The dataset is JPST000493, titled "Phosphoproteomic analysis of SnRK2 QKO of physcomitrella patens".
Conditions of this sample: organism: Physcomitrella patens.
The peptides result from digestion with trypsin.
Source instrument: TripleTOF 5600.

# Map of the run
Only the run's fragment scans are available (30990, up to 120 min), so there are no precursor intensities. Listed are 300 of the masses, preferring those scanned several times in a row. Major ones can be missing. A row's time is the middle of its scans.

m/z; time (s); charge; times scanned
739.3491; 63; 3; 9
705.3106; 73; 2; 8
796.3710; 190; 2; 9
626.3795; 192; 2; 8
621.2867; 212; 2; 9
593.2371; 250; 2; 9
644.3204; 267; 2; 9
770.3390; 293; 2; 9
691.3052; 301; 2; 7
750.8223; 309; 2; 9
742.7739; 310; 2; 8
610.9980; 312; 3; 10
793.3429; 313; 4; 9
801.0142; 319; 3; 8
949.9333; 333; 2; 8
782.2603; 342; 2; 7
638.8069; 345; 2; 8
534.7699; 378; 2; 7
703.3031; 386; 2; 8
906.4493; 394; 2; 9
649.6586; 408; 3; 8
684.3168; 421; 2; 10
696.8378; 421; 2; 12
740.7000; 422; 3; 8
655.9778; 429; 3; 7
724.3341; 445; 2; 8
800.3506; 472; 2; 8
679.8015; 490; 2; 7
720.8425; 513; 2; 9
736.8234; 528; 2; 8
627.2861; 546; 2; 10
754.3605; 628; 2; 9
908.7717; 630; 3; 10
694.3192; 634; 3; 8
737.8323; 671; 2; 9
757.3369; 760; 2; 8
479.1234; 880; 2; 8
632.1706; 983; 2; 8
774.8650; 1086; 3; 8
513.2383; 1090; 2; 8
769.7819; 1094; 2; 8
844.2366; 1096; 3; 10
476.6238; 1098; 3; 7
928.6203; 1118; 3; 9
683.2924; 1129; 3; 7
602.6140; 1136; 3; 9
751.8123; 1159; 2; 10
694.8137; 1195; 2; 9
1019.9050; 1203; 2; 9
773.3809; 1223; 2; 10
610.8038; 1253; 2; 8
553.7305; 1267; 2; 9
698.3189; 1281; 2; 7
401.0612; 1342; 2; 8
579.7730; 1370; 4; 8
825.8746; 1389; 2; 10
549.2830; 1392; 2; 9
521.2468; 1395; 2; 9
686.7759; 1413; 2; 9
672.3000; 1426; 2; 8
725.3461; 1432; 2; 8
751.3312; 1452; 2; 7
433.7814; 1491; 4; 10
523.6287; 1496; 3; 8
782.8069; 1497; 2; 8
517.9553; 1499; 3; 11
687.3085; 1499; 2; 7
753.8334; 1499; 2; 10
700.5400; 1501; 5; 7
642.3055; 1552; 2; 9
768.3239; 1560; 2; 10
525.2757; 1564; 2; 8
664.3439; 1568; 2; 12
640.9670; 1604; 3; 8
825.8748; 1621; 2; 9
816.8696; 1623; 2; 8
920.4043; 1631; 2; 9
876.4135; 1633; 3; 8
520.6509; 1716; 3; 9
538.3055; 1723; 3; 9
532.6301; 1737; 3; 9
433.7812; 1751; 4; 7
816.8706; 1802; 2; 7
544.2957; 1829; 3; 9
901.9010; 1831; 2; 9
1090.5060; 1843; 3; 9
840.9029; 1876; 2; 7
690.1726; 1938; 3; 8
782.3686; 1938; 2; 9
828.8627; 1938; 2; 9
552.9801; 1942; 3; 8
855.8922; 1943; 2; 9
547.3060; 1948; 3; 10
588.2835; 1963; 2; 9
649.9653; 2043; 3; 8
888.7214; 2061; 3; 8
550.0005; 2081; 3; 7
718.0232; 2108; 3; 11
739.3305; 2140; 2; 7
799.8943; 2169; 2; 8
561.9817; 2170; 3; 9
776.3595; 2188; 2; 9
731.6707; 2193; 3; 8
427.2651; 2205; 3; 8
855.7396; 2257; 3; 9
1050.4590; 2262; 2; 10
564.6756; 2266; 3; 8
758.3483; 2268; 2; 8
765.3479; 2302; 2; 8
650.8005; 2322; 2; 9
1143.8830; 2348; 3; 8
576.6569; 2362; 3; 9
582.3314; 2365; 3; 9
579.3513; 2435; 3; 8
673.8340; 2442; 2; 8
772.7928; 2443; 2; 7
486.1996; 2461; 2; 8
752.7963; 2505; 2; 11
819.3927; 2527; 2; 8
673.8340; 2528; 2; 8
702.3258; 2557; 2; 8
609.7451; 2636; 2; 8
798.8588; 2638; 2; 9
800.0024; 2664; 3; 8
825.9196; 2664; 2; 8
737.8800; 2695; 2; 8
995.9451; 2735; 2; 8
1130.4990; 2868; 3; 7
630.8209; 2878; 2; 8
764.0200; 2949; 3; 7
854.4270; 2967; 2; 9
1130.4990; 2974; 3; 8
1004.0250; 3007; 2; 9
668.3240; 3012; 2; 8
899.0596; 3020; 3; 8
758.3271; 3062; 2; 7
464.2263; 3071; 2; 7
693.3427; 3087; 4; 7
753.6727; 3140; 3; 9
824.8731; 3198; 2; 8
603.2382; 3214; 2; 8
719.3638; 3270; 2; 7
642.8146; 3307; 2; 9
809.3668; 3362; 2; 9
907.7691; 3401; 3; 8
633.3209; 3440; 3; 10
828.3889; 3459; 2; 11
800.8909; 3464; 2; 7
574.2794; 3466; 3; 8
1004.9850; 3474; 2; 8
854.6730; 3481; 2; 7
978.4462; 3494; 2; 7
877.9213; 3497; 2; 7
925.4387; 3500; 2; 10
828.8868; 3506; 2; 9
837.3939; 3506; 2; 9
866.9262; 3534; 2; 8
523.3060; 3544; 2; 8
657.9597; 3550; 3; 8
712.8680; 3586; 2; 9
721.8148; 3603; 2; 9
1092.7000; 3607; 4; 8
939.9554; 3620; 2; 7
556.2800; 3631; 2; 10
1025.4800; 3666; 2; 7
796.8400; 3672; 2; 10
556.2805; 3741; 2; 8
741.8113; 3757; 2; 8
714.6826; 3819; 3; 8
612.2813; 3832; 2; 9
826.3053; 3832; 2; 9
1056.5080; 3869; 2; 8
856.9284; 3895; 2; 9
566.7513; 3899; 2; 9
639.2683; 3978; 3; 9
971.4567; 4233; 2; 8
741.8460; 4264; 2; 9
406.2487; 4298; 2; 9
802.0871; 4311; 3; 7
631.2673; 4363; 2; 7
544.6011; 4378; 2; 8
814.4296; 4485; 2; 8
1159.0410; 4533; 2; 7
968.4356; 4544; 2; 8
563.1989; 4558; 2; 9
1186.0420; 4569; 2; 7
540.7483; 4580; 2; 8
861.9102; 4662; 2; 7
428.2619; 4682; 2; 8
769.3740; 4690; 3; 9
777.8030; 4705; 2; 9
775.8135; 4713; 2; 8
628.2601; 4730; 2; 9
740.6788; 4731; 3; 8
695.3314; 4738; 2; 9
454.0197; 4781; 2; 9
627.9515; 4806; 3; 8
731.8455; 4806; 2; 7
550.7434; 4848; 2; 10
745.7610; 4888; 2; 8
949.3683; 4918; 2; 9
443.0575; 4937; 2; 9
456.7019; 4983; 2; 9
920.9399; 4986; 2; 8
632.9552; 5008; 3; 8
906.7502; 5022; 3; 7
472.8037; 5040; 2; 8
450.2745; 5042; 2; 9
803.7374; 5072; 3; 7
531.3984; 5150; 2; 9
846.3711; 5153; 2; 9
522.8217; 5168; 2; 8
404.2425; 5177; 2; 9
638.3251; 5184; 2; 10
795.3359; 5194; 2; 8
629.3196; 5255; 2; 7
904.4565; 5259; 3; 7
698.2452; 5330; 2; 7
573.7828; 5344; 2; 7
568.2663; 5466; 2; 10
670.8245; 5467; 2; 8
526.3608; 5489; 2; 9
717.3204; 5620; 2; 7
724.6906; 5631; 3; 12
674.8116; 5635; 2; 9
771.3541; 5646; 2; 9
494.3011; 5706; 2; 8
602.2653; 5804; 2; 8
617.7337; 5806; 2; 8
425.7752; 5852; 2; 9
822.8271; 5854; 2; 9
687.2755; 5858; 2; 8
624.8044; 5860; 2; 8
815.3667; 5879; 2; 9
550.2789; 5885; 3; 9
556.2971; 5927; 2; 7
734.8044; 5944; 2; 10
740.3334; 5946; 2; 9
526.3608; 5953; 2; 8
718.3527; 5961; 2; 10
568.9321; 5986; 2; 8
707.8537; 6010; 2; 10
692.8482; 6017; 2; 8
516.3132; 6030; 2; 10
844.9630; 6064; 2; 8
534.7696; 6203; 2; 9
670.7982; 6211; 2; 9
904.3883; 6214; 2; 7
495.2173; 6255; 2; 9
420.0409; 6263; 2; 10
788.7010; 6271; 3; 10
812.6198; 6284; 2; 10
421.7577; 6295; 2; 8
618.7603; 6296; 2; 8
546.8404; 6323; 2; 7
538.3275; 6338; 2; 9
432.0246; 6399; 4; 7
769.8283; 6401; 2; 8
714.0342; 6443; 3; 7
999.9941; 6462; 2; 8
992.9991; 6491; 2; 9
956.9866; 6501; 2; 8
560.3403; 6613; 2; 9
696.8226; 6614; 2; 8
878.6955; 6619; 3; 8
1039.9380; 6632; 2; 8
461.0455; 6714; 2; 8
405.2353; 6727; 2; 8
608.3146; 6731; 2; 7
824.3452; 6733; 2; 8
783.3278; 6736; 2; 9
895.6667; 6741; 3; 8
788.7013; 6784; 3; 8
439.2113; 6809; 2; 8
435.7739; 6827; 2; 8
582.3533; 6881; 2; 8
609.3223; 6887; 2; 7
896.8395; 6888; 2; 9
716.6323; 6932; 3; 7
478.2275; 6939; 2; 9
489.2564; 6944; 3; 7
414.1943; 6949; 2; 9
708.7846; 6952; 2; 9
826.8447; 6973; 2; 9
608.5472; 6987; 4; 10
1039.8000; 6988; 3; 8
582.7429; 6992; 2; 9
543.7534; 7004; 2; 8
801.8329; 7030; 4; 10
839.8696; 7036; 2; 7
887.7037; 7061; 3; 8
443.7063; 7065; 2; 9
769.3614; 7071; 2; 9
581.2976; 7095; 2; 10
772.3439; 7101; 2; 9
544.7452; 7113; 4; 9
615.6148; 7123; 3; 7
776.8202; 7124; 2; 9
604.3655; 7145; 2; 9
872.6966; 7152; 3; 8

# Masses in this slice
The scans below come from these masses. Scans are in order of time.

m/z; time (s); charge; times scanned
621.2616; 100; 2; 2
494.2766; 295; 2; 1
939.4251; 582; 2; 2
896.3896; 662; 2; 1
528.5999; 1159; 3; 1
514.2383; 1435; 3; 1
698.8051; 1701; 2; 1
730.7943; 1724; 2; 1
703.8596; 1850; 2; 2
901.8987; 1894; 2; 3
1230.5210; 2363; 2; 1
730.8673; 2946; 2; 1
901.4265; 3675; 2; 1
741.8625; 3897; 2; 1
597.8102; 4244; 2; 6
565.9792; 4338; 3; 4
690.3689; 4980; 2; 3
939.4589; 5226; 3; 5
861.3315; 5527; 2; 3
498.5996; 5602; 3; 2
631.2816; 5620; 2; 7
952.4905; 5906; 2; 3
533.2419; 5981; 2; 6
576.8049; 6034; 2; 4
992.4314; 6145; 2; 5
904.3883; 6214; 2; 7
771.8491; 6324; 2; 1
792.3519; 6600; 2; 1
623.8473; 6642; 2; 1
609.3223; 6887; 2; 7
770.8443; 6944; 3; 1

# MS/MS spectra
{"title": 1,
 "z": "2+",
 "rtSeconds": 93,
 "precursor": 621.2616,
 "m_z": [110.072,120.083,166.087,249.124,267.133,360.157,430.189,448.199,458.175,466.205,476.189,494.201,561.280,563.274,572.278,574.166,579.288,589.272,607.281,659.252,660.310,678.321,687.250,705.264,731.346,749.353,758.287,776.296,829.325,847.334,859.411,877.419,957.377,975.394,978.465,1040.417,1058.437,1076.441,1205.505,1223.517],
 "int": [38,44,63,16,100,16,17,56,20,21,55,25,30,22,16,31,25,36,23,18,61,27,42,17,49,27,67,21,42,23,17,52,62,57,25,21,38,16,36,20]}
Ranking:
  EGS[Phospho]THIAAQTF - weak
  EGST[Phospho]HIAAQTF - very weak
These differ only in where the modification sits.
Fragment matches, taking the likeliest candidate: [(110.072, "imm(H)"), (120.083, "imm(F)"), (166.087, "y1"), (249.124, "y2-H2O"), (267.133, "y2"), (494.201, "b5-H3PO4"), (572.278, "precursor-H3PO4²⁺"), (574.166, "b5-H2O"), (607.281, "b6-H3PO4"), (678.321, "b7-H3PO4"), (687.250, "b6-H2O"), (705.264, "b6"), (749.353, "b8-H3PO4"), (758.287, "b7-H2O"), (776.296, "b7"), (829.325, "b8-H2O"), (847.334, "b8"), (877.419, "b9-H3PO4"), (957.377, "b9-H2O"), (975.394, "b9"), (978.465, "b10-H3PO4"), (1058.437, "b10-H2O"), (1076.441, "b10")]

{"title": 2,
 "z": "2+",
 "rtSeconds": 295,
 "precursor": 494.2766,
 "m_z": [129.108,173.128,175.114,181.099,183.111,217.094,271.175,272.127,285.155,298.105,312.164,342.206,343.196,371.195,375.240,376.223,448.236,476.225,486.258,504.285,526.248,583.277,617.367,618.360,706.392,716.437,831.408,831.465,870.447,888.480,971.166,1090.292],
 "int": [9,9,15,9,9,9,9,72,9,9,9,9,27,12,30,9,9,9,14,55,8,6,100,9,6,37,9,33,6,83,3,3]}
Ranking:
  VGDVIESIR - very strong
Fragment matches: [(271.175, "y2-NH3"), (272.127, "b3"), (342.206, "internal VIE"), (371.195, "b4"), (375.240, "y3"), (504.285, "y4"), (617.367, "y5"), (716.437, "y6"), (831.465, "y7"), (888.480, "y8")]

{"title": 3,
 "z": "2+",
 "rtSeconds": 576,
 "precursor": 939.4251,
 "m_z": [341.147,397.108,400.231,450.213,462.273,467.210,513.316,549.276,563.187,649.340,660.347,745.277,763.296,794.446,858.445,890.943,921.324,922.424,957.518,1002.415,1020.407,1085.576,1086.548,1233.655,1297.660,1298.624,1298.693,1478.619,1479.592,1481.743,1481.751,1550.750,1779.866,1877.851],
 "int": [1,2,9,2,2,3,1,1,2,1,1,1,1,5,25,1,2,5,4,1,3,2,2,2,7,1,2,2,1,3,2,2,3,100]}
Ranking:
  TQS[Phospho]PSPDQVPTM[Oxidation]IPQR - moderate
  T[Phospho]QSPSPDQVPTM[Oxidation]IPQR - very weak
These differ only in where the modification sits.
Fragment matches, taking the likeliest candidate: [(341.147, "internal PDQ"), (397.108, "b3"), (400.231, "y3"), (513.316, "y4"), (563.187, "b5-H2O"), (649.340, "y11²⁺"), (660.347, "y5"), (794.446, "y7-CH4SO"), (858.445, "y7"), (921.324, "b8"), (922.424, "b9-H3PO4"), (957.518, "y8"), (1020.407, "b9"), (1085.576, "y9"), (1233.655, "y11-CH4SO"), (1297.660, "y11"), (1478.619, "b13"), (1481.743, "y13"), (1550.750, "y14-H3PO4"), (1877.851, "precursor")]

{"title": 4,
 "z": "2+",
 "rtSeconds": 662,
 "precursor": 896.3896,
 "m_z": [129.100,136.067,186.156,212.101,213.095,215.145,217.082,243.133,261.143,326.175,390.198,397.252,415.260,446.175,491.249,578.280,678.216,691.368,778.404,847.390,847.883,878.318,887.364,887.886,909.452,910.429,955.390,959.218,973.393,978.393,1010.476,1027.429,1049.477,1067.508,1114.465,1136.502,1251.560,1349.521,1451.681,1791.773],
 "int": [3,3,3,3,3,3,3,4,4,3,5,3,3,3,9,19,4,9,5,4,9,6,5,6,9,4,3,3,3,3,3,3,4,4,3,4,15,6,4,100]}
Ranking:
  LETVDS[Phospho]GTMSISTENK - very strong
Fragment matches: [(243.133, "b2"), (326.175, "b3-H2O"), (390.198, "y3"), (491.249, "y4"), (578.280, "y5"), (691.368, "y6"), (778.404, "y7"), (847.390, "precursor-H3PO4²⁺"), (887.886, "precursor-NH3²⁺"), (909.452, "y8"), (1010.476, "y9"), (1049.477, "y10-H2O"), (1067.508, "y10"), (1251.560, "y12-H3PO4"), (1349.521, "y12"), (1451.681, "y14-H3PO4"), (1791.773, "precursor")]

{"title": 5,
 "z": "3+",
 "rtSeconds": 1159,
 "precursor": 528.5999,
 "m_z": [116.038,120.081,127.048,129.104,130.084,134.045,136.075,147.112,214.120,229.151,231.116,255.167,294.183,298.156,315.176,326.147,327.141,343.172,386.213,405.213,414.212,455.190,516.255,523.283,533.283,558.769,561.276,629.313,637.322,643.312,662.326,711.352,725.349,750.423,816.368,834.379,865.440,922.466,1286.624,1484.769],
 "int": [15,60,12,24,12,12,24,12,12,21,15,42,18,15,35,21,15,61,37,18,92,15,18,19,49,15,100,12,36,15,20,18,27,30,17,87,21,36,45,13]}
Ranking:
  RGEAFTGDLNTQFK - very strong
Fragment matches: [(120.081, "imm(F)"), (129.104, "y1-H2O"), (130.084, "y1-NH3"), (147.112, "y1"), (294.183, "y2"), (315.176, "a3"), (326.147, "b3-NH3"), (343.172, "b3"), (386.213, "a4"), (405.213, "y3-NH3"), (414.212, "b4"), (523.283, "y4"), (533.283, "a5"), (561.276, "b5"), (637.322, "y5"), (662.326, "b6"), (750.423, "y6"), (816.368, "b8-H2O"), (834.379, "b8"), (865.440, "y7"), (922.466, "y8")]

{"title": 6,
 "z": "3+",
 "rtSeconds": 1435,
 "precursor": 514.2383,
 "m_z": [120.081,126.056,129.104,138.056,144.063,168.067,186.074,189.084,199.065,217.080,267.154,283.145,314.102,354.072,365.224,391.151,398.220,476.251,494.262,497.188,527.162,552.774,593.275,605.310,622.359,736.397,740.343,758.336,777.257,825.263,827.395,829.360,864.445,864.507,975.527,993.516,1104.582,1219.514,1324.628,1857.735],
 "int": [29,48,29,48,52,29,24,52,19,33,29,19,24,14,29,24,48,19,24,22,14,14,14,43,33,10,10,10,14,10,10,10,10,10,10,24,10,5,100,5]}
Ranking:
  DTDSEEELKEAFK - very strong
Fragment matches: [(120.081, "imm(F)"), (189.084, "a2"), (217.080, "b2"), (314.102, "b3-H2O"), (365.224, "y3"), (476.251, "y4-H2O"), (494.262, "y4"), (552.774, "y9-H2O²⁺"), (605.310, "y10²⁺"), (622.359, "y5"), (975.527, "y8-H2O"), (993.516, "y8"), (1324.628, "y11")]

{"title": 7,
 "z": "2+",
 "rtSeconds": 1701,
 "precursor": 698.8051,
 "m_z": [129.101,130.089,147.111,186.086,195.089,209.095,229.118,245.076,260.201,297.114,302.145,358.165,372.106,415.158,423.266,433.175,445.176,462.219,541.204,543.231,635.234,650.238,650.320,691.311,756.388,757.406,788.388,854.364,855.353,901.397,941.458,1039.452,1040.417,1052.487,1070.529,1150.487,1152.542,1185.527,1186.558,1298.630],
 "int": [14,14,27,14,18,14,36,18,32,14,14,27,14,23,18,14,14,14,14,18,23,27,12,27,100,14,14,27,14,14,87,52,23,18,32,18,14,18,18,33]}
Ranking:
  LDEGQYS[Phospho]TYIK - moderate
  LDEGQYST[Phospho]YIK - very weak
These differ only in where the modification sits.
Fragment matches, taking the likeliest candidate: [(129.101, "y1-H2O"), (147.111, "y1"), (186.086, "internal GQ"), (229.118, "b2"), (245.076, "internal DE"), (260.201, "y2"), (358.165, "b3"), (423.266, "y3"), (543.231, "b5"), (691.311, "y5"), (756.388, "y6-H3PO4"), (854.364, "y6"), (941.458, "y8-H3PO4"), (1039.452, "y8"), (1070.529, "y9-H3PO4"), (1150.487, "y9-H2O"), (1152.542, "b10-H3PO4"), (1185.527, "y10-H3PO4")]

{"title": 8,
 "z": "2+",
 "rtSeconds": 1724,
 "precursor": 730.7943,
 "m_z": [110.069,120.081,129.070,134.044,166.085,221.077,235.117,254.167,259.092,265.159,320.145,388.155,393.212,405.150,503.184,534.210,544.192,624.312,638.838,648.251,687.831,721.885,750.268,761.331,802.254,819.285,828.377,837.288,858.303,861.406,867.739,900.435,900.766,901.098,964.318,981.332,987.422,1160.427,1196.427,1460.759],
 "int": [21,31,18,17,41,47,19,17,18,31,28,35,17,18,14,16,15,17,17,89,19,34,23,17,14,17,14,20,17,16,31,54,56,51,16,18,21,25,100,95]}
Ranking:
  EEFDNDSGSSQVF - very strong
Fragment matches: [(120.081, "imm(F)"), (166.085, "y1"), (259.092, "b2"), (265.159, "y2"), (388.155, "b3-H2O"), (393.212, "y3"), (503.184, "b4-H2O"), (750.268, "b6"), (819.285, "b7-H2O"), (837.288, "b7"), (964.318, "b9-NH3"), (981.332, "b9"), (1196.427, "b11")]

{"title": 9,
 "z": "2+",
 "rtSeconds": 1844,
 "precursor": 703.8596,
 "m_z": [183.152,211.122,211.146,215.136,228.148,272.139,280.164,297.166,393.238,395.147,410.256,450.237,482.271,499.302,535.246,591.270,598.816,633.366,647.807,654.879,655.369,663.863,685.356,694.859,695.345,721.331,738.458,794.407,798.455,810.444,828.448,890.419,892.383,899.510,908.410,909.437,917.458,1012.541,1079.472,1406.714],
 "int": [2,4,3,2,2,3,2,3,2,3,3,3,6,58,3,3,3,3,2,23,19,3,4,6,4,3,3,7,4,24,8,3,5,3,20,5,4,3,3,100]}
Ranking:
  ARS[Phospho]LTLADPLNR - very strong
Fragment matches: [(183.152, "internal PL-CO"), (211.122, "b2-NH3"), (211.146, "internal PL"), (228.148, "b2"), (272.139, "y2-NH3"), (297.166, "b3-H3PO4"), (395.147, "b3"), (410.256, "b4-H3PO4"), (482.271, "y4-NH3"), (499.302, "y4"), (591.270, "b5-H2O"), (654.879, "precursor-H3PO4²⁺"), (685.356, "y6"), (694.859, "precursor-H2O²⁺"), (695.345, "precursor-NH3²⁺"), (798.455, "y7"), (810.444, "b8-H3PO4"), (890.419, "b8-H2O"), (899.510, "y8"), (908.410, "b8")]

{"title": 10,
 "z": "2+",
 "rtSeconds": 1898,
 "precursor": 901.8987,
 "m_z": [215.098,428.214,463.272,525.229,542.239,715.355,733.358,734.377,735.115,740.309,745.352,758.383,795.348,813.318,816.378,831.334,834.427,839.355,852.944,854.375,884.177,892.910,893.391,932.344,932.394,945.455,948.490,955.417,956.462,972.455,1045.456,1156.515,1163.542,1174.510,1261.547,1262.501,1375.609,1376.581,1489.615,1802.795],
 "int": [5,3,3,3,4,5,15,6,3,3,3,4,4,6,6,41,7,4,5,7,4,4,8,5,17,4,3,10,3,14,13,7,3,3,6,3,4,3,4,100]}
Ranking:
  DVVNNSELTPTSS[Phospho]FGR - weak
  DVVNNSELTPTS[Phospho]SFGR - very weak
  DVVNNSELTPT[Phospho]SSFGR - very weak
These differ only in where the modification sits.
Fragment matches, taking the likeliest candidate: [(428.214, "b4"), (525.229, "b5-NH3"), (733.358, "y7-H3PO4"), (740.309, "b7-H2O"), (813.318, "y7-H2O"), (831.334, "y7"), (854.375, "b8-NH3"), (892.910, "precursor-H2O²⁺"), (893.391, "precursor-NH3²⁺"), (932.394, "y8"), (972.455, "b9"), (1045.456, "y9"), (1156.515, "y10-H2O"), (1174.510, "y10"), (1261.547, "y11"), (1375.609, "y12"), (1489.615, "y13"), (1802.795, "precursor")]

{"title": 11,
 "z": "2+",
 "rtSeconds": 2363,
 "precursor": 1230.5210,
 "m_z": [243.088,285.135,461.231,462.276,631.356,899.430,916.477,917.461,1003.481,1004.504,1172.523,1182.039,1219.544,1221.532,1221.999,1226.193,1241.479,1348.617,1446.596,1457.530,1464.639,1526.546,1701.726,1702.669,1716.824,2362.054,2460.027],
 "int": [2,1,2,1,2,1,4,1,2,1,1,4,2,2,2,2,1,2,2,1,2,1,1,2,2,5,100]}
Ranking:
  GSGEDSLLS[Phospho]ADESESPTSGLNAEK - weak
  GSGEDS[Phospho]LLSADESESPTSGLNAEK - very weak
  GS[Phospho]GEDSLLSADESESPTSGLNAEK - very weak
These differ only in where the modification sits.
Fragment matches, taking the likeliest candidate: [(461.231, "y4"), (899.430, "y9-NH3"), (916.477, "y9"), (1221.532, "precursor-H2O²⁺"), (1221.999, "precursor-NH3²⁺"), (1241.479, "b12"), (1348.617, "y13"), (1446.596, "b15-H3PO4"), (1457.530, "b14"), (1526.546, "b15-H2O"), (1716.824, "y17-H3PO4"), (2460.027, "precursor")]

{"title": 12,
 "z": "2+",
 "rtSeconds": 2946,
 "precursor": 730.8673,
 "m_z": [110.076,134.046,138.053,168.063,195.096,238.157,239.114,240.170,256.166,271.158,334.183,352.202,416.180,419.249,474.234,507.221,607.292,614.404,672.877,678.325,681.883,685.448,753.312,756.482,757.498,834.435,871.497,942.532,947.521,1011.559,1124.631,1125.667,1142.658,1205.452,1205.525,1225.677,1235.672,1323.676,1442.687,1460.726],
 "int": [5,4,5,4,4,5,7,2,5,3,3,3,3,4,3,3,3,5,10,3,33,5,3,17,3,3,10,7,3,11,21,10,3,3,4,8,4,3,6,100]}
Ranking:
  HTLS[Phospho]ADAAILNVR - very strong
Fragment matches: [(239.114, "b2"), (256.166, "internal AAI"), (334.183, "b3-H2O"), (352.202, "b3"), (607.292, "b6-H3PO4"), (614.404, "y5"), (678.325, "b7-H3PO4"), (681.883, "precursor-H3PO4²⁺"), (685.448, "y6"), (756.482, "y7"), (871.497, "y8"), (942.532, "y9"), (1011.559, "y10-H3PO4"), (1124.631, "y11-H3PO4"), (1225.677, "y12-H3PO4"), (1323.676, "y12")]

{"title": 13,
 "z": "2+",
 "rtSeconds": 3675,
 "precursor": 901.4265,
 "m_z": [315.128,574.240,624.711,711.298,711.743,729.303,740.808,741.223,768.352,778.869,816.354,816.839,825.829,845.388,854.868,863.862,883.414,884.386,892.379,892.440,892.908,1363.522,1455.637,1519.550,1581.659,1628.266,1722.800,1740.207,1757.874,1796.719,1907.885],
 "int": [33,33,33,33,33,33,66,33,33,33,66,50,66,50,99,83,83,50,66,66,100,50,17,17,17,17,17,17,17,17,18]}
Ranking: no peptide assigned

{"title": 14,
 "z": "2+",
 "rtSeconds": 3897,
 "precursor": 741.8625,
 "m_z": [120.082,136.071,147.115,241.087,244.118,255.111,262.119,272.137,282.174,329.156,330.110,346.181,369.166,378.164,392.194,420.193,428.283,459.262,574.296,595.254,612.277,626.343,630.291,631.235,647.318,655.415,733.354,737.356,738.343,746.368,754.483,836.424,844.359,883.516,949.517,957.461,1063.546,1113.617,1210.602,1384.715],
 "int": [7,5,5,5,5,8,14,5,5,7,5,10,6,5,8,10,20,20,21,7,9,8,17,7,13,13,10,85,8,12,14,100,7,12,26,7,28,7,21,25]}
Ranking:
  GTNFNIVYDINGR - strong
Fragment matches: [(120.082, "imm(F)"), (255.111, "b3-H2O"), (262.119, "internal NF"), (329.156, "y3-NH3"), (346.181, "y3"), (378.164, "internal VYD"), (392.194, "a4"), (420.193, "b4"), (459.262, "y4"), (574.296, "y5"), (630.291, "b6-NH3"), (647.318, "b6"), (733.354, "precursor-NH3²⁺"), (737.356, "y6"), (836.424, "y7"), (949.517, "y8"), (1063.546, "y9"), (1210.602, "y10")]

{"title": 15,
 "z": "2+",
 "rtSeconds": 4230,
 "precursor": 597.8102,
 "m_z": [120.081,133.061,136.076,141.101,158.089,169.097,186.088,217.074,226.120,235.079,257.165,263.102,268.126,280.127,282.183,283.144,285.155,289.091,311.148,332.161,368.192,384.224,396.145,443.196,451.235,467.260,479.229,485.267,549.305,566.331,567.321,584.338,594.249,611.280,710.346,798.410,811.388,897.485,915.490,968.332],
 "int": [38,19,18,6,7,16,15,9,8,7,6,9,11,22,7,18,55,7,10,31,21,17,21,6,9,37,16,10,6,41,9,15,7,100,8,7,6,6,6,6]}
Ranking:
  NAVVTVPAYFN - very strong
Fragment matches: [(120.081, "imm(F)"), (133.061, "y1"), (136.076, "imm(Y)"), (141.101, "internal PA-CO"), (169.097, "internal PA"), (186.088, "b2"), (257.165, "a3"), (263.102, "y2-NH3"), (268.126, "b3-NH3"), (280.127, "y2"), (285.155, "b3"), (332.161, "internal PAY"), (384.224, "b4"), (443.196, "y3"), (467.260, "b5-H2O"), (479.229, "internal PAYF"), (485.267, "b5"), (566.331, "b6-H2O"), (567.321, "b6-NH3"), (584.338, "b6"), (594.249, "y5-NH3"), (611.280, "y5"), (710.346, "y6"), (811.388, "y7"), (897.485, "b9-H2O"), (915.490, "b9")]

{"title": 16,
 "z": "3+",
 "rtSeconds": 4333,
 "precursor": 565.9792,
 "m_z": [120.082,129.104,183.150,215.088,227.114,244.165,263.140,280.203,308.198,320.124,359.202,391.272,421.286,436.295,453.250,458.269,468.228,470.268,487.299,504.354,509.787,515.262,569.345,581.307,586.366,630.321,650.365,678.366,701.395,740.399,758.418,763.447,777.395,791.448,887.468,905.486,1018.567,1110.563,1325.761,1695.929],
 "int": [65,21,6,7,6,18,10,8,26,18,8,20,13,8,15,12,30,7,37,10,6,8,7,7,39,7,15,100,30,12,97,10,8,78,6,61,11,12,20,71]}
Ranking:
  C[Pyro-carbamidomethyl]VKPPIIFGDVSRPK - moderate
Fragment matches: [(120.082, "imm(F)"), (129.104, "y1-H2O"), (215.088, "a2"), (244.165, "y2"), (308.198, "internal PPI"), (320.124, "internal FGD"), (436.295, "internal KPPI"), (453.250, "y8²⁺"), (468.228, "b4"), (470.268, "y4-NH3"), (487.299, "y4"), (509.787, "y9²⁺"), (569.345, "y5-NH3"), (586.366, "y5"), (650.365, "a6"), (678.366, "b6"), (701.395, "y6"), (740.399, "y7-H2O"), (758.418, "y7"), (791.448, "b7"), (887.468, "y8-H2O"), (905.486, "y8"), (1018.567, "y9"), (1110.563, "b10"), (1325.761, "y12"), (1695.929, "precursor")]

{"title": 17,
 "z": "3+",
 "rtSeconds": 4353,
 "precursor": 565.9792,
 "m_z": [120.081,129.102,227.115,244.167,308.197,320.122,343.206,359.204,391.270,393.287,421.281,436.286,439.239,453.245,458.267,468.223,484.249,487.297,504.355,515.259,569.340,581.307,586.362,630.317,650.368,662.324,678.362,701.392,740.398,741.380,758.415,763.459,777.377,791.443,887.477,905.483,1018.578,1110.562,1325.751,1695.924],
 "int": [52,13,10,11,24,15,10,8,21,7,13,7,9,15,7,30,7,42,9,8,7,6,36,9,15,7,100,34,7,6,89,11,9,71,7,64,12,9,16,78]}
Ranking:
  C[Pyro-carbamidomethyl]VKPPIIFGDVSRPK - moderate
Fragment matches: [(120.081, "imm(F)"), (129.102, "y1-H2O"), (244.167, "y2"), (308.197, "internal PPI"), (320.122, "internal FGD"), (343.206, "internal VSR"), (421.281, "internal PPII"), (453.245, "y8²⁺"), (468.223, "b4"), (487.297, "y4"), (569.340, "y5-NH3"), (586.362, "y5"), (650.368, "a6"), (678.362, "b6"), (701.392, "y6"), (740.398, "y7-H2O"), (741.380, "y7-NH3"), (758.415, "y7"), (791.443, "b7"), (887.477, "y8-H2O"), (905.483, "y8"), (1018.578, "y9"), (1110.562, "b10"), (1325.751, "y12"), (1695.924, "precursor")]

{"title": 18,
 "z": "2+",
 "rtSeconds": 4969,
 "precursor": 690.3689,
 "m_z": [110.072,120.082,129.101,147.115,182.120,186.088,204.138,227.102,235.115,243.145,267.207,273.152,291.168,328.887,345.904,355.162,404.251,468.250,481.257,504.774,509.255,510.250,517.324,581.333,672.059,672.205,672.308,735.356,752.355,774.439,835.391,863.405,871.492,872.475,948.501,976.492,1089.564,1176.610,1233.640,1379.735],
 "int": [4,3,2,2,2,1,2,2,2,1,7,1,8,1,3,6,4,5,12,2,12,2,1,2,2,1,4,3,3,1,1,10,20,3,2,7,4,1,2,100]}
Ranking:
  [Gln->pyro-Glu]-QLFHPEQLISGK - very strong
Fragment matches: [(110.072, "imm(H)"), (120.082, "imm(F)"), (147.115, "y1"), (204.138, "y2"), (273.152, "y3-H2O"), (291.168, "y3"), (355.162, "b3-NH3"), (404.251, "y4"), (468.250, "internal PEQL"), (481.257, "a4"), (504.774, "y9²⁺"), (509.255, "b4"), (517.324, "y5"), (581.333, "internal PEQLI"), (735.356, "b6"), (774.439, "y7"), (863.405, "b7"), (871.492, "y8"), (948.501, "a8"), (976.492, "b8"), (1089.564, "b9"), (1176.610, "b10"), (1233.640, "b11"), (1379.735, "precursor")]

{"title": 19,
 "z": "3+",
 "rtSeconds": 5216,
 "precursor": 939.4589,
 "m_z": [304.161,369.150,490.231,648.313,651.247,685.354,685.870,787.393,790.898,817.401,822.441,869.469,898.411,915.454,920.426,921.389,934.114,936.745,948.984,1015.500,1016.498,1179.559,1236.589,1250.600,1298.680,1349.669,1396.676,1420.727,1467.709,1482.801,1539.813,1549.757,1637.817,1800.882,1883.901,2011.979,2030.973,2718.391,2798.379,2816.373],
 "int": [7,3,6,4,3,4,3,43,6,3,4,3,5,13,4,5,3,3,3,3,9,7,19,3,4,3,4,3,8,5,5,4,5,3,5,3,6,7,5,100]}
Ranking:
  [Gln->pyro-Glu]-QSS[Phospho]TLALRPHLEALGYTQPTVGEER - very weak
  [Gln->pyro-Glu]-QS[Phospho]STLALRPHLEALGYTQPTVGEER - very weak
  [Gln->pyro-Glu]-QSST[Phospho]LALRPHLEALGYTQPTVGEER - very weak
These differ only in where the modification sits.
Fragment matches, taking the likeliest candidate: [(304.161, "y2"), (490.231, "y4"), (651.247, "b6"), (685.354, "b13-H3PO4²⁺"), (787.393, "y7"), (790.898, "b14²⁺"), (822.441, "b8-H3PO4"), (898.411, "y8-NH3"), (915.454, "y8"), (920.426, "b8"), (948.984, "y17²⁺"), (1015.500, "b18²⁺"), (1016.498, "y9"), (1179.559, "y10"), (1236.589, "y11"), (1250.600, "b11-NH3"), (1298.680, "b12-H3PO4"), (1349.669, "y12"), (1396.676, "b12"), (1420.727, "y13"), (1467.709, "b13"), (1482.801, "b14-H3PO4"), (1539.813, "b15-H3PO4"), (1549.757, "y14"), (1637.817, "b15"), (1800.882, "b16"), (1883.901, "b17-H2O"), (2011.979, "b18-H2O"), (2816.373, "precursor")]

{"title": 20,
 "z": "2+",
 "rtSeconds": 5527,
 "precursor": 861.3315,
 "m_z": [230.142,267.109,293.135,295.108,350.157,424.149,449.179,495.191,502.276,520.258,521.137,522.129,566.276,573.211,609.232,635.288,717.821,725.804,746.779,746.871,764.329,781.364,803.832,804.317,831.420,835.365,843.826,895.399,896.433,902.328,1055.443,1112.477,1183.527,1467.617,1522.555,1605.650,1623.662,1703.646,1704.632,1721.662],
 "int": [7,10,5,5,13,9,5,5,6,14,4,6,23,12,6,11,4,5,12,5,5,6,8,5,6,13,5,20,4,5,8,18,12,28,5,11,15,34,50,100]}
Ranking:
  QGS[Phospho]GEAGGYAEDGIGHH - very strong
Fragment matches: [(293.135, "y2"), (350.157, "y3"), (520.258, "y5"), (521.137, "b5-H2O"), (635.288, "y6"), (764.329, "y7"), (835.365, "y8"), (1055.443, "y10"), (1112.477, "y11")]

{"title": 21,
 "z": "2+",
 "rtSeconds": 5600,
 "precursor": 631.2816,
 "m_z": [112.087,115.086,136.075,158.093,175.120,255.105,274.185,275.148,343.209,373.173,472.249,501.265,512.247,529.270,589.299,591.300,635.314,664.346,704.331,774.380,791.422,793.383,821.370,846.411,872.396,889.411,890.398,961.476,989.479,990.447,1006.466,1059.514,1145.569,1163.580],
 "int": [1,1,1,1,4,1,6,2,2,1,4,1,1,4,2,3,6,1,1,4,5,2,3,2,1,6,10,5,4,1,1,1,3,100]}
Ranking:
  DRSLGYES[Phospho]VR - moderate
  SGLDRYES[Phospho]VR - very weak
The evidence is split between these peptides.
Fragment matches, taking the likeliest candidate: [(112.087, "imm(R-NH3)"), (136.075, "imm(Y)"), (158.093, "y1-NH3"), (175.120, "y1"), (255.105, "b2-NH3"), (274.185, "y2"), (343.209, "y3-H3PO4"), (472.249, "b4"), (512.247, "b5-NH3"), (529.270, "b5"), (635.314, "y5-H3PO4"), (793.383, "a7"), (821.370, "b7"), (890.398, "b8-H3PO4"), (989.479, "b9-H3PO4"), (990.447, "y8")]

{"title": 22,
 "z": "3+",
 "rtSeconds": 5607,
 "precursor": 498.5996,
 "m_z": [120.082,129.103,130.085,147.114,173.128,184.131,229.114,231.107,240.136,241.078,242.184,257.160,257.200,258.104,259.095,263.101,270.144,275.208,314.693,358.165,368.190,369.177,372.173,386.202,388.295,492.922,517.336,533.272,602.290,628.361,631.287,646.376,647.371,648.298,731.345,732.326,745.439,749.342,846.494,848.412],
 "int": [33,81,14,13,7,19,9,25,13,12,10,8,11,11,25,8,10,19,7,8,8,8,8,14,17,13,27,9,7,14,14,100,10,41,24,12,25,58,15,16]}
Ranking:
  KQEFDTVEEIKK - very strong
Fragment matches: [(120.082, "imm(F)"), (129.103, "y1-H2O"), (130.085, "y1-NH3"), (147.114, "y1"), (240.136, "b2-NH3"), (242.184, "internal IK"), (257.160, "b2"), (259.095, "internal EE"), (263.101, "internal FD"), (275.208, "y2"), (368.190, "b3-H2O"), (369.177, "b3-NH3"), (372.173, "internal EEI"), (386.202, "b3"), (388.295, "y3"), (492.922, "precursor-NH3³⁺"), (517.336, "y4"), (533.272, "b4"), (628.361, "y5-H2O"), (646.376, "y5"), (648.298, "b5"), (731.345, "b6-H2O"), (732.326, "b6-NH3"), (745.439, "y6"), (749.342, "b6"), (846.494, "y7"), (848.412, "b7")]

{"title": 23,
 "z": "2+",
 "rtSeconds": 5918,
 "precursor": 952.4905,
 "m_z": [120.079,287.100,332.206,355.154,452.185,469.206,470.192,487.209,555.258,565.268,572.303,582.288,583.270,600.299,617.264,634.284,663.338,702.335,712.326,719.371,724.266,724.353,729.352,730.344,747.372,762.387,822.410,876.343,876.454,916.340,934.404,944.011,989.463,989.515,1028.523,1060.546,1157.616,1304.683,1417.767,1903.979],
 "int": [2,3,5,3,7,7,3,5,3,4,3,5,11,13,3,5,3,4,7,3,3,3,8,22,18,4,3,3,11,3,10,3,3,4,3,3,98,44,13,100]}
Ranking:
  DNGSLLFPAINVNDSVTK - very strong
Fragment matches: [(120.079, "imm(F)"), (287.100, "b3"), (469.206, "b5-H2O"), (470.192, "b5-NH3"), (487.209, "b5"), (572.303, "a6"), (582.288, "b6-H2O"), (583.270, "b6-NH3"), (600.299, "b6"), (663.338, "y6"), (719.371, "a7"), (729.352, "b7-H2O"), (730.344, "b7-NH3"), (747.372, "b7"), (762.387, "y7"), (876.454, "y8"), (989.515, "y9"), (1028.523, "b10"), (1060.546, "y10"), (1157.616, "y11"), (1304.683, "y12"), (1417.767, "y13"), (1903.979, "precursor")]

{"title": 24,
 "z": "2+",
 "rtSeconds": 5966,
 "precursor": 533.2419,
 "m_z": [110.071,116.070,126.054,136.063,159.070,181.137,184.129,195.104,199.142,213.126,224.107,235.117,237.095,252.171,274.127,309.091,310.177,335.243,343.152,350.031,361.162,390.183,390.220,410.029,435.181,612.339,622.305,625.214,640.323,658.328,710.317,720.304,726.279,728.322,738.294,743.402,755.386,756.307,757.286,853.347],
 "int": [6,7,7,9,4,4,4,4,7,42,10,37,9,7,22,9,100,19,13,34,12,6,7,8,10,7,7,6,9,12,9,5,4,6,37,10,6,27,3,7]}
Ranking: unassigned

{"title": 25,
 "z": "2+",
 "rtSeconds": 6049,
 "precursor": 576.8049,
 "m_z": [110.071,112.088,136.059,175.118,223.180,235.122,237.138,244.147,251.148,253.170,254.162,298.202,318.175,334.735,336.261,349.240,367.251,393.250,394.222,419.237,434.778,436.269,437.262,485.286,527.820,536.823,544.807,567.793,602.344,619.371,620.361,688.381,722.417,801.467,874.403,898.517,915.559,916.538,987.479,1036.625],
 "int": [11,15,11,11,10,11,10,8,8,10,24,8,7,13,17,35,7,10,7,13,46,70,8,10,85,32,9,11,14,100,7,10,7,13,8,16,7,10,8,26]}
Ranking:
  RPLS[Phospho]PPHLR - moderate
Fragment matches: [(110.071, "imm(H)"), (112.088, "imm(R-NH3)"), (175.118, "y1"), (237.138, "b2-NH3"), (254.162, "b2"), (349.240, "b3-H2O"), (367.251, "b3"), (436.269, "b4-H3PO4"), (527.820, "precursor-H3PO4²⁺"), (567.793, "precursor-H2O²⁺"), (602.344, "y5-NH3"), (619.371, "y5"), (688.381, "y6-H3PO4"), (801.467, "y7-H3PO4"), (898.517, "y8-H3PO4")]

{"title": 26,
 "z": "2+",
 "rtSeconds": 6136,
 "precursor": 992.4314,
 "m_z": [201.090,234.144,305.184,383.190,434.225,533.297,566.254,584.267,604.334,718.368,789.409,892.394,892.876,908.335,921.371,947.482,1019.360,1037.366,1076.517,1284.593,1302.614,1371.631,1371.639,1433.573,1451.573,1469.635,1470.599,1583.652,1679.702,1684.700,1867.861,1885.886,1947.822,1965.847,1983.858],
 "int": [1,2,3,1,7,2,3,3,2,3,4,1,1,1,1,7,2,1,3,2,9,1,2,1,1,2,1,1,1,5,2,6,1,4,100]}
Ranking:
  EAVTNS[Phospho]PEEGTANAVEASK - very strong
Fragment matches: [(201.090, "b2"), (234.144, "y2"), (305.184, "y3"), (383.190, "b4-H2O"), (434.225, "y4"), (533.297, "y5"), (584.267, "b6-H3PO4"), (604.334, "y6"), (718.368, "y7"), (789.409, "y8"), (892.394, "y17²⁺"), (908.335, "b8"), (947.482, "y10"), (1019.360, "b9-H2O"), (1037.366, "b9"), (1076.517, "y11"), (1284.593, "y13-H2O"), (1302.614, "y13"), (1371.639, "y14-H3PO4"), (1433.573, "b14-H2O"), (1451.573, "b14"), (1469.635, "y14"), (1583.652, "y15"), (1679.702, "b16"), (1684.700, "y16"), (1983.858, "precursor")]

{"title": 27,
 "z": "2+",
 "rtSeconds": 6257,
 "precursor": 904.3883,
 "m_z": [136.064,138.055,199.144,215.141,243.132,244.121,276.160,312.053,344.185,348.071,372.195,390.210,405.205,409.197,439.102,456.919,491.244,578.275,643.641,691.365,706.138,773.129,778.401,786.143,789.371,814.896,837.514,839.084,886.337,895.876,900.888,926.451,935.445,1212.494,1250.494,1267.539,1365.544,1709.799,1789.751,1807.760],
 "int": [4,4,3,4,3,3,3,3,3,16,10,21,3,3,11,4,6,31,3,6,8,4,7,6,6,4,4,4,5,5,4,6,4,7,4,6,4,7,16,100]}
Against scan 4, this peptide measures about 16.00 Da heavier. The peaks in common include scan 4's b2, y4, y5, y6 and y7. Shifted by that mass: scan 4's y12 to 1365.544.
Ranking:
  LETVDS[Phospho]GTM[Oxidation]SISTENK - moderate
  LETVDSGT[Phospho]M[Oxidation]SISTENK - very weak
These differ only in where the modification sits.
Fragment matches, taking the likeliest candidate: [(215.141, "a2"), (243.132, "b2"), (344.185, "b3"), (491.244, "y4"), (578.275, "y5"), (691.365, "y6"), (778.401, "y7"), (895.876, "precursor-NH3²⁺"), (1212.494, "b11-H2O"), (1250.494, "y11"), (1267.539, "y12-H3PO4"), (1365.544, "y12"), (1807.760, "precursor")]

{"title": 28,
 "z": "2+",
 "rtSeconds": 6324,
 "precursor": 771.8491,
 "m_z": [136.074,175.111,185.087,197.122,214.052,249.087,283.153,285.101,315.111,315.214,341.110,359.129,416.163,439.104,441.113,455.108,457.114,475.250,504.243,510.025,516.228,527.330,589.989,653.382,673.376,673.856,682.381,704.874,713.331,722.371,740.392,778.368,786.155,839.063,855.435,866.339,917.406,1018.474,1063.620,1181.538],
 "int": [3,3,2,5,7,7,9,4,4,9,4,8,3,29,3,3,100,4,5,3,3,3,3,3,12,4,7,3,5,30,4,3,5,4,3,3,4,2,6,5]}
Ranking:
  TM[Oxidation]LYDYHVENGGK - strong
Fragment matches: [(136.074, "imm(Y)"), (249.087, "b2"), (504.243, "y5"), (722.371, "y7-H2O"), (1018.474, "y9"), (1181.538, "y10")]

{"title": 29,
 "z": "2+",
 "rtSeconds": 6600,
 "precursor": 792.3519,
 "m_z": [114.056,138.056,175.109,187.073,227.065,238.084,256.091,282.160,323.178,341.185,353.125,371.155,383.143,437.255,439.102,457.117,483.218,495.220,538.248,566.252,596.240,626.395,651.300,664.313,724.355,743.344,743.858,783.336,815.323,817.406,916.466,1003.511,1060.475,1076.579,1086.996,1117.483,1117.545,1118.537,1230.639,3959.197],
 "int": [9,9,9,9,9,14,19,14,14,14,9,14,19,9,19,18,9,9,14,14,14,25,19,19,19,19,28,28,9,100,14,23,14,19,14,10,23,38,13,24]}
Ranking:
  GES[Phospho]LGGSVPSADAAASK - strong
Fragment matches: [(187.073, "b2"), (256.091, "b3-H3PO4"), (341.185, "internal GSVP"), (371.155, "internal PSAD"), (483.218, "b6-H3PO4"), (783.336, "precursor-H2O²⁺"), (817.406, "y9"), (916.466, "y10"), (1003.511, "y11"), (1117.545, "y13"), (1230.639, "y14")]

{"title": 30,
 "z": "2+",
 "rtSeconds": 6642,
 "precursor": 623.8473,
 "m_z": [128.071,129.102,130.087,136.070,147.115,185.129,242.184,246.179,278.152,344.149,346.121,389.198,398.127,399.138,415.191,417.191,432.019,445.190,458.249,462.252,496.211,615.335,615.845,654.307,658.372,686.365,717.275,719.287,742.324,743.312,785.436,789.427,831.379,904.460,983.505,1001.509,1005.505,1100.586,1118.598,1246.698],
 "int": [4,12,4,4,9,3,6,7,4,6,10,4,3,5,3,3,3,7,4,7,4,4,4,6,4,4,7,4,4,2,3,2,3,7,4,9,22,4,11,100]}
Ranking:
  KITDEVVSEVK - very strong
Fragment matches: [(129.102, "y1-H2O"), (130.087, "y1-NH3"), (147.115, "y1"), (242.184, "b2"), (246.179, "y2"), (346.121, "internal TDE"), (445.190, "internal TDEV"), (462.252, "y4"), (615.335, "precursor-NH3²⁺"), (658.372, "a6"), (686.365, "b6"), (785.436, "b7"), (789.427, "y7"), (904.460, "y8"), (983.505, "b9-H2O"), (1001.509, "b9"), (1005.505, "y9"), (1100.586, "b10"), (1118.598, "y10")]

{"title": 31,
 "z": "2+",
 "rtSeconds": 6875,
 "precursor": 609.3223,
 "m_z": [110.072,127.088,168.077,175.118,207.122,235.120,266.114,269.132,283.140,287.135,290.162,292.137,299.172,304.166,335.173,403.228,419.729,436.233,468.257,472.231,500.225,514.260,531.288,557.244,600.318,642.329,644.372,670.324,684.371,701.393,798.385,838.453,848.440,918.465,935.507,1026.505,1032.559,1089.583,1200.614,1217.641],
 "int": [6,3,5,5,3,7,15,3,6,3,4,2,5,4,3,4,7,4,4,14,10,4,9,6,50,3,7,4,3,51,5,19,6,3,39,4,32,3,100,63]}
Ranking:
  QGPPHGIQVER - very strong
Fragment matches: [(110.072, "imm(H)"), (168.077, "b2-H2O"), (175.118, "y1"), (207.122, "internal PH-CO"), (235.120, "internal PH"), (266.114, "b3-NH3"), (283.140, "b3"), (287.135, "y2-NH3"), (299.172, "internal GIQ"), (335.173, "b7-H2O²⁺"), (403.228, "y3"), (419.729, "y7²⁺"), (436.233, "internal HGIQ"), (468.257, "y8²⁺"), (500.225, "b5-NH3"), (514.260, "y4-NH3"), (531.288, "y4"), (557.244, "b6-NH3"), (600.318, "precursor-H2O²⁺"), (644.372, "y5"), (670.324, "b7-NH3"), (684.371, "y6-NH3"), (701.393, "y6"), (798.385, "b8-NH3"), (838.453, "y7"), (935.507, "y8"), (1026.505, "b10-NH3"), (1032.559, "y9"), (1089.583, "y10"), (1217.641, "precursor")]

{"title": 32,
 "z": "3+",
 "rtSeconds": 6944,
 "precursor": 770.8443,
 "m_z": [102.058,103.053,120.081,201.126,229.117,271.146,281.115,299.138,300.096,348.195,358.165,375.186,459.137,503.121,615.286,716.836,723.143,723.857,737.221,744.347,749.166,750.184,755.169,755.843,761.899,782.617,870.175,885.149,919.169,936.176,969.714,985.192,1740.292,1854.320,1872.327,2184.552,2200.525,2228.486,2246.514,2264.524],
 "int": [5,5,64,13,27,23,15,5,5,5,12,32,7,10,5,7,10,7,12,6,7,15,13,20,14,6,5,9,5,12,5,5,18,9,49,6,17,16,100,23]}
Ranking: unassigned

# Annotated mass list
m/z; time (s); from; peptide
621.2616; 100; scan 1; EGS[Phospho]THIAAQTF (site uncertain)
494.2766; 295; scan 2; VGDVIESIR
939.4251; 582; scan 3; TQS[Phospho]PSPDQVPTM[Oxidation]IPQR (site uncertain)
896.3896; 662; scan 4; LETVDS[Phospho]GTMSISTENK
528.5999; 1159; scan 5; RGEAFTGDLNTQFK
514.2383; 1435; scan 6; DTDSEEELKEAFK
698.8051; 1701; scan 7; LDEGQYS[Phospho]TYIK (site uncertain)
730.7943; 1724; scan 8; EEFDNDSGSSQVF
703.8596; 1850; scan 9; ARS[Phospho]LTLADPLNR
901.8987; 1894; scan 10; DVVNNSELTPTSS[Phospho]FGR (site uncertain)
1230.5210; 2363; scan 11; GSGEDSLLS[Phospho]ADESESPTSGLNAEK (only a guess)
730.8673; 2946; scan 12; HTLS[Phospho]ADAAILNVR
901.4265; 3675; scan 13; unlabelled
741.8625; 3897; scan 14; GTNFNIVYDINGR
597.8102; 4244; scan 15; NAVVTVPAYFN
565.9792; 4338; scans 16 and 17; C[Pyro-carbamidomethyl]VKPPIIFGDVSRPK (uncertain)
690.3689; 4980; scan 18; [Gln->pyro-Glu]-QLFHPEQLISGK
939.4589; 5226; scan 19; [Gln->pyro-Glu]-QSS[Phospho]TLALRPHLEALGYTQPTVGEER (site uncertain)
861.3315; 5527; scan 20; QGS[Phospho]GEAGGYAEDGIGHH
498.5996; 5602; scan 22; KQEFDTVEEIKK
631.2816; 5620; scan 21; DRSLGYES[Phospho]VR (uncertain)
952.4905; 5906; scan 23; DNGSLLFPAINVNDSVTK
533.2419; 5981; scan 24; unlabelled
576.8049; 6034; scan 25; RPLS[Phospho]PPHLR (uncertain)
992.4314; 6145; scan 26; EAVTNS[Phospho]PEEGTANAVEASK
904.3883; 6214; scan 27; LETVDS[Phospho]GTM[Oxidation]SISTENK (site uncertain)
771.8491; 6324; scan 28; TM[Oxidation]LYDYHVENGGK
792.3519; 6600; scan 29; GES[Phospho]LGGSVPSADAAASK
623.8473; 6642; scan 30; KITDEVVSEVK
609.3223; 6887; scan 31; QGPPHGIQVER
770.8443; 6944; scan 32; unlabelled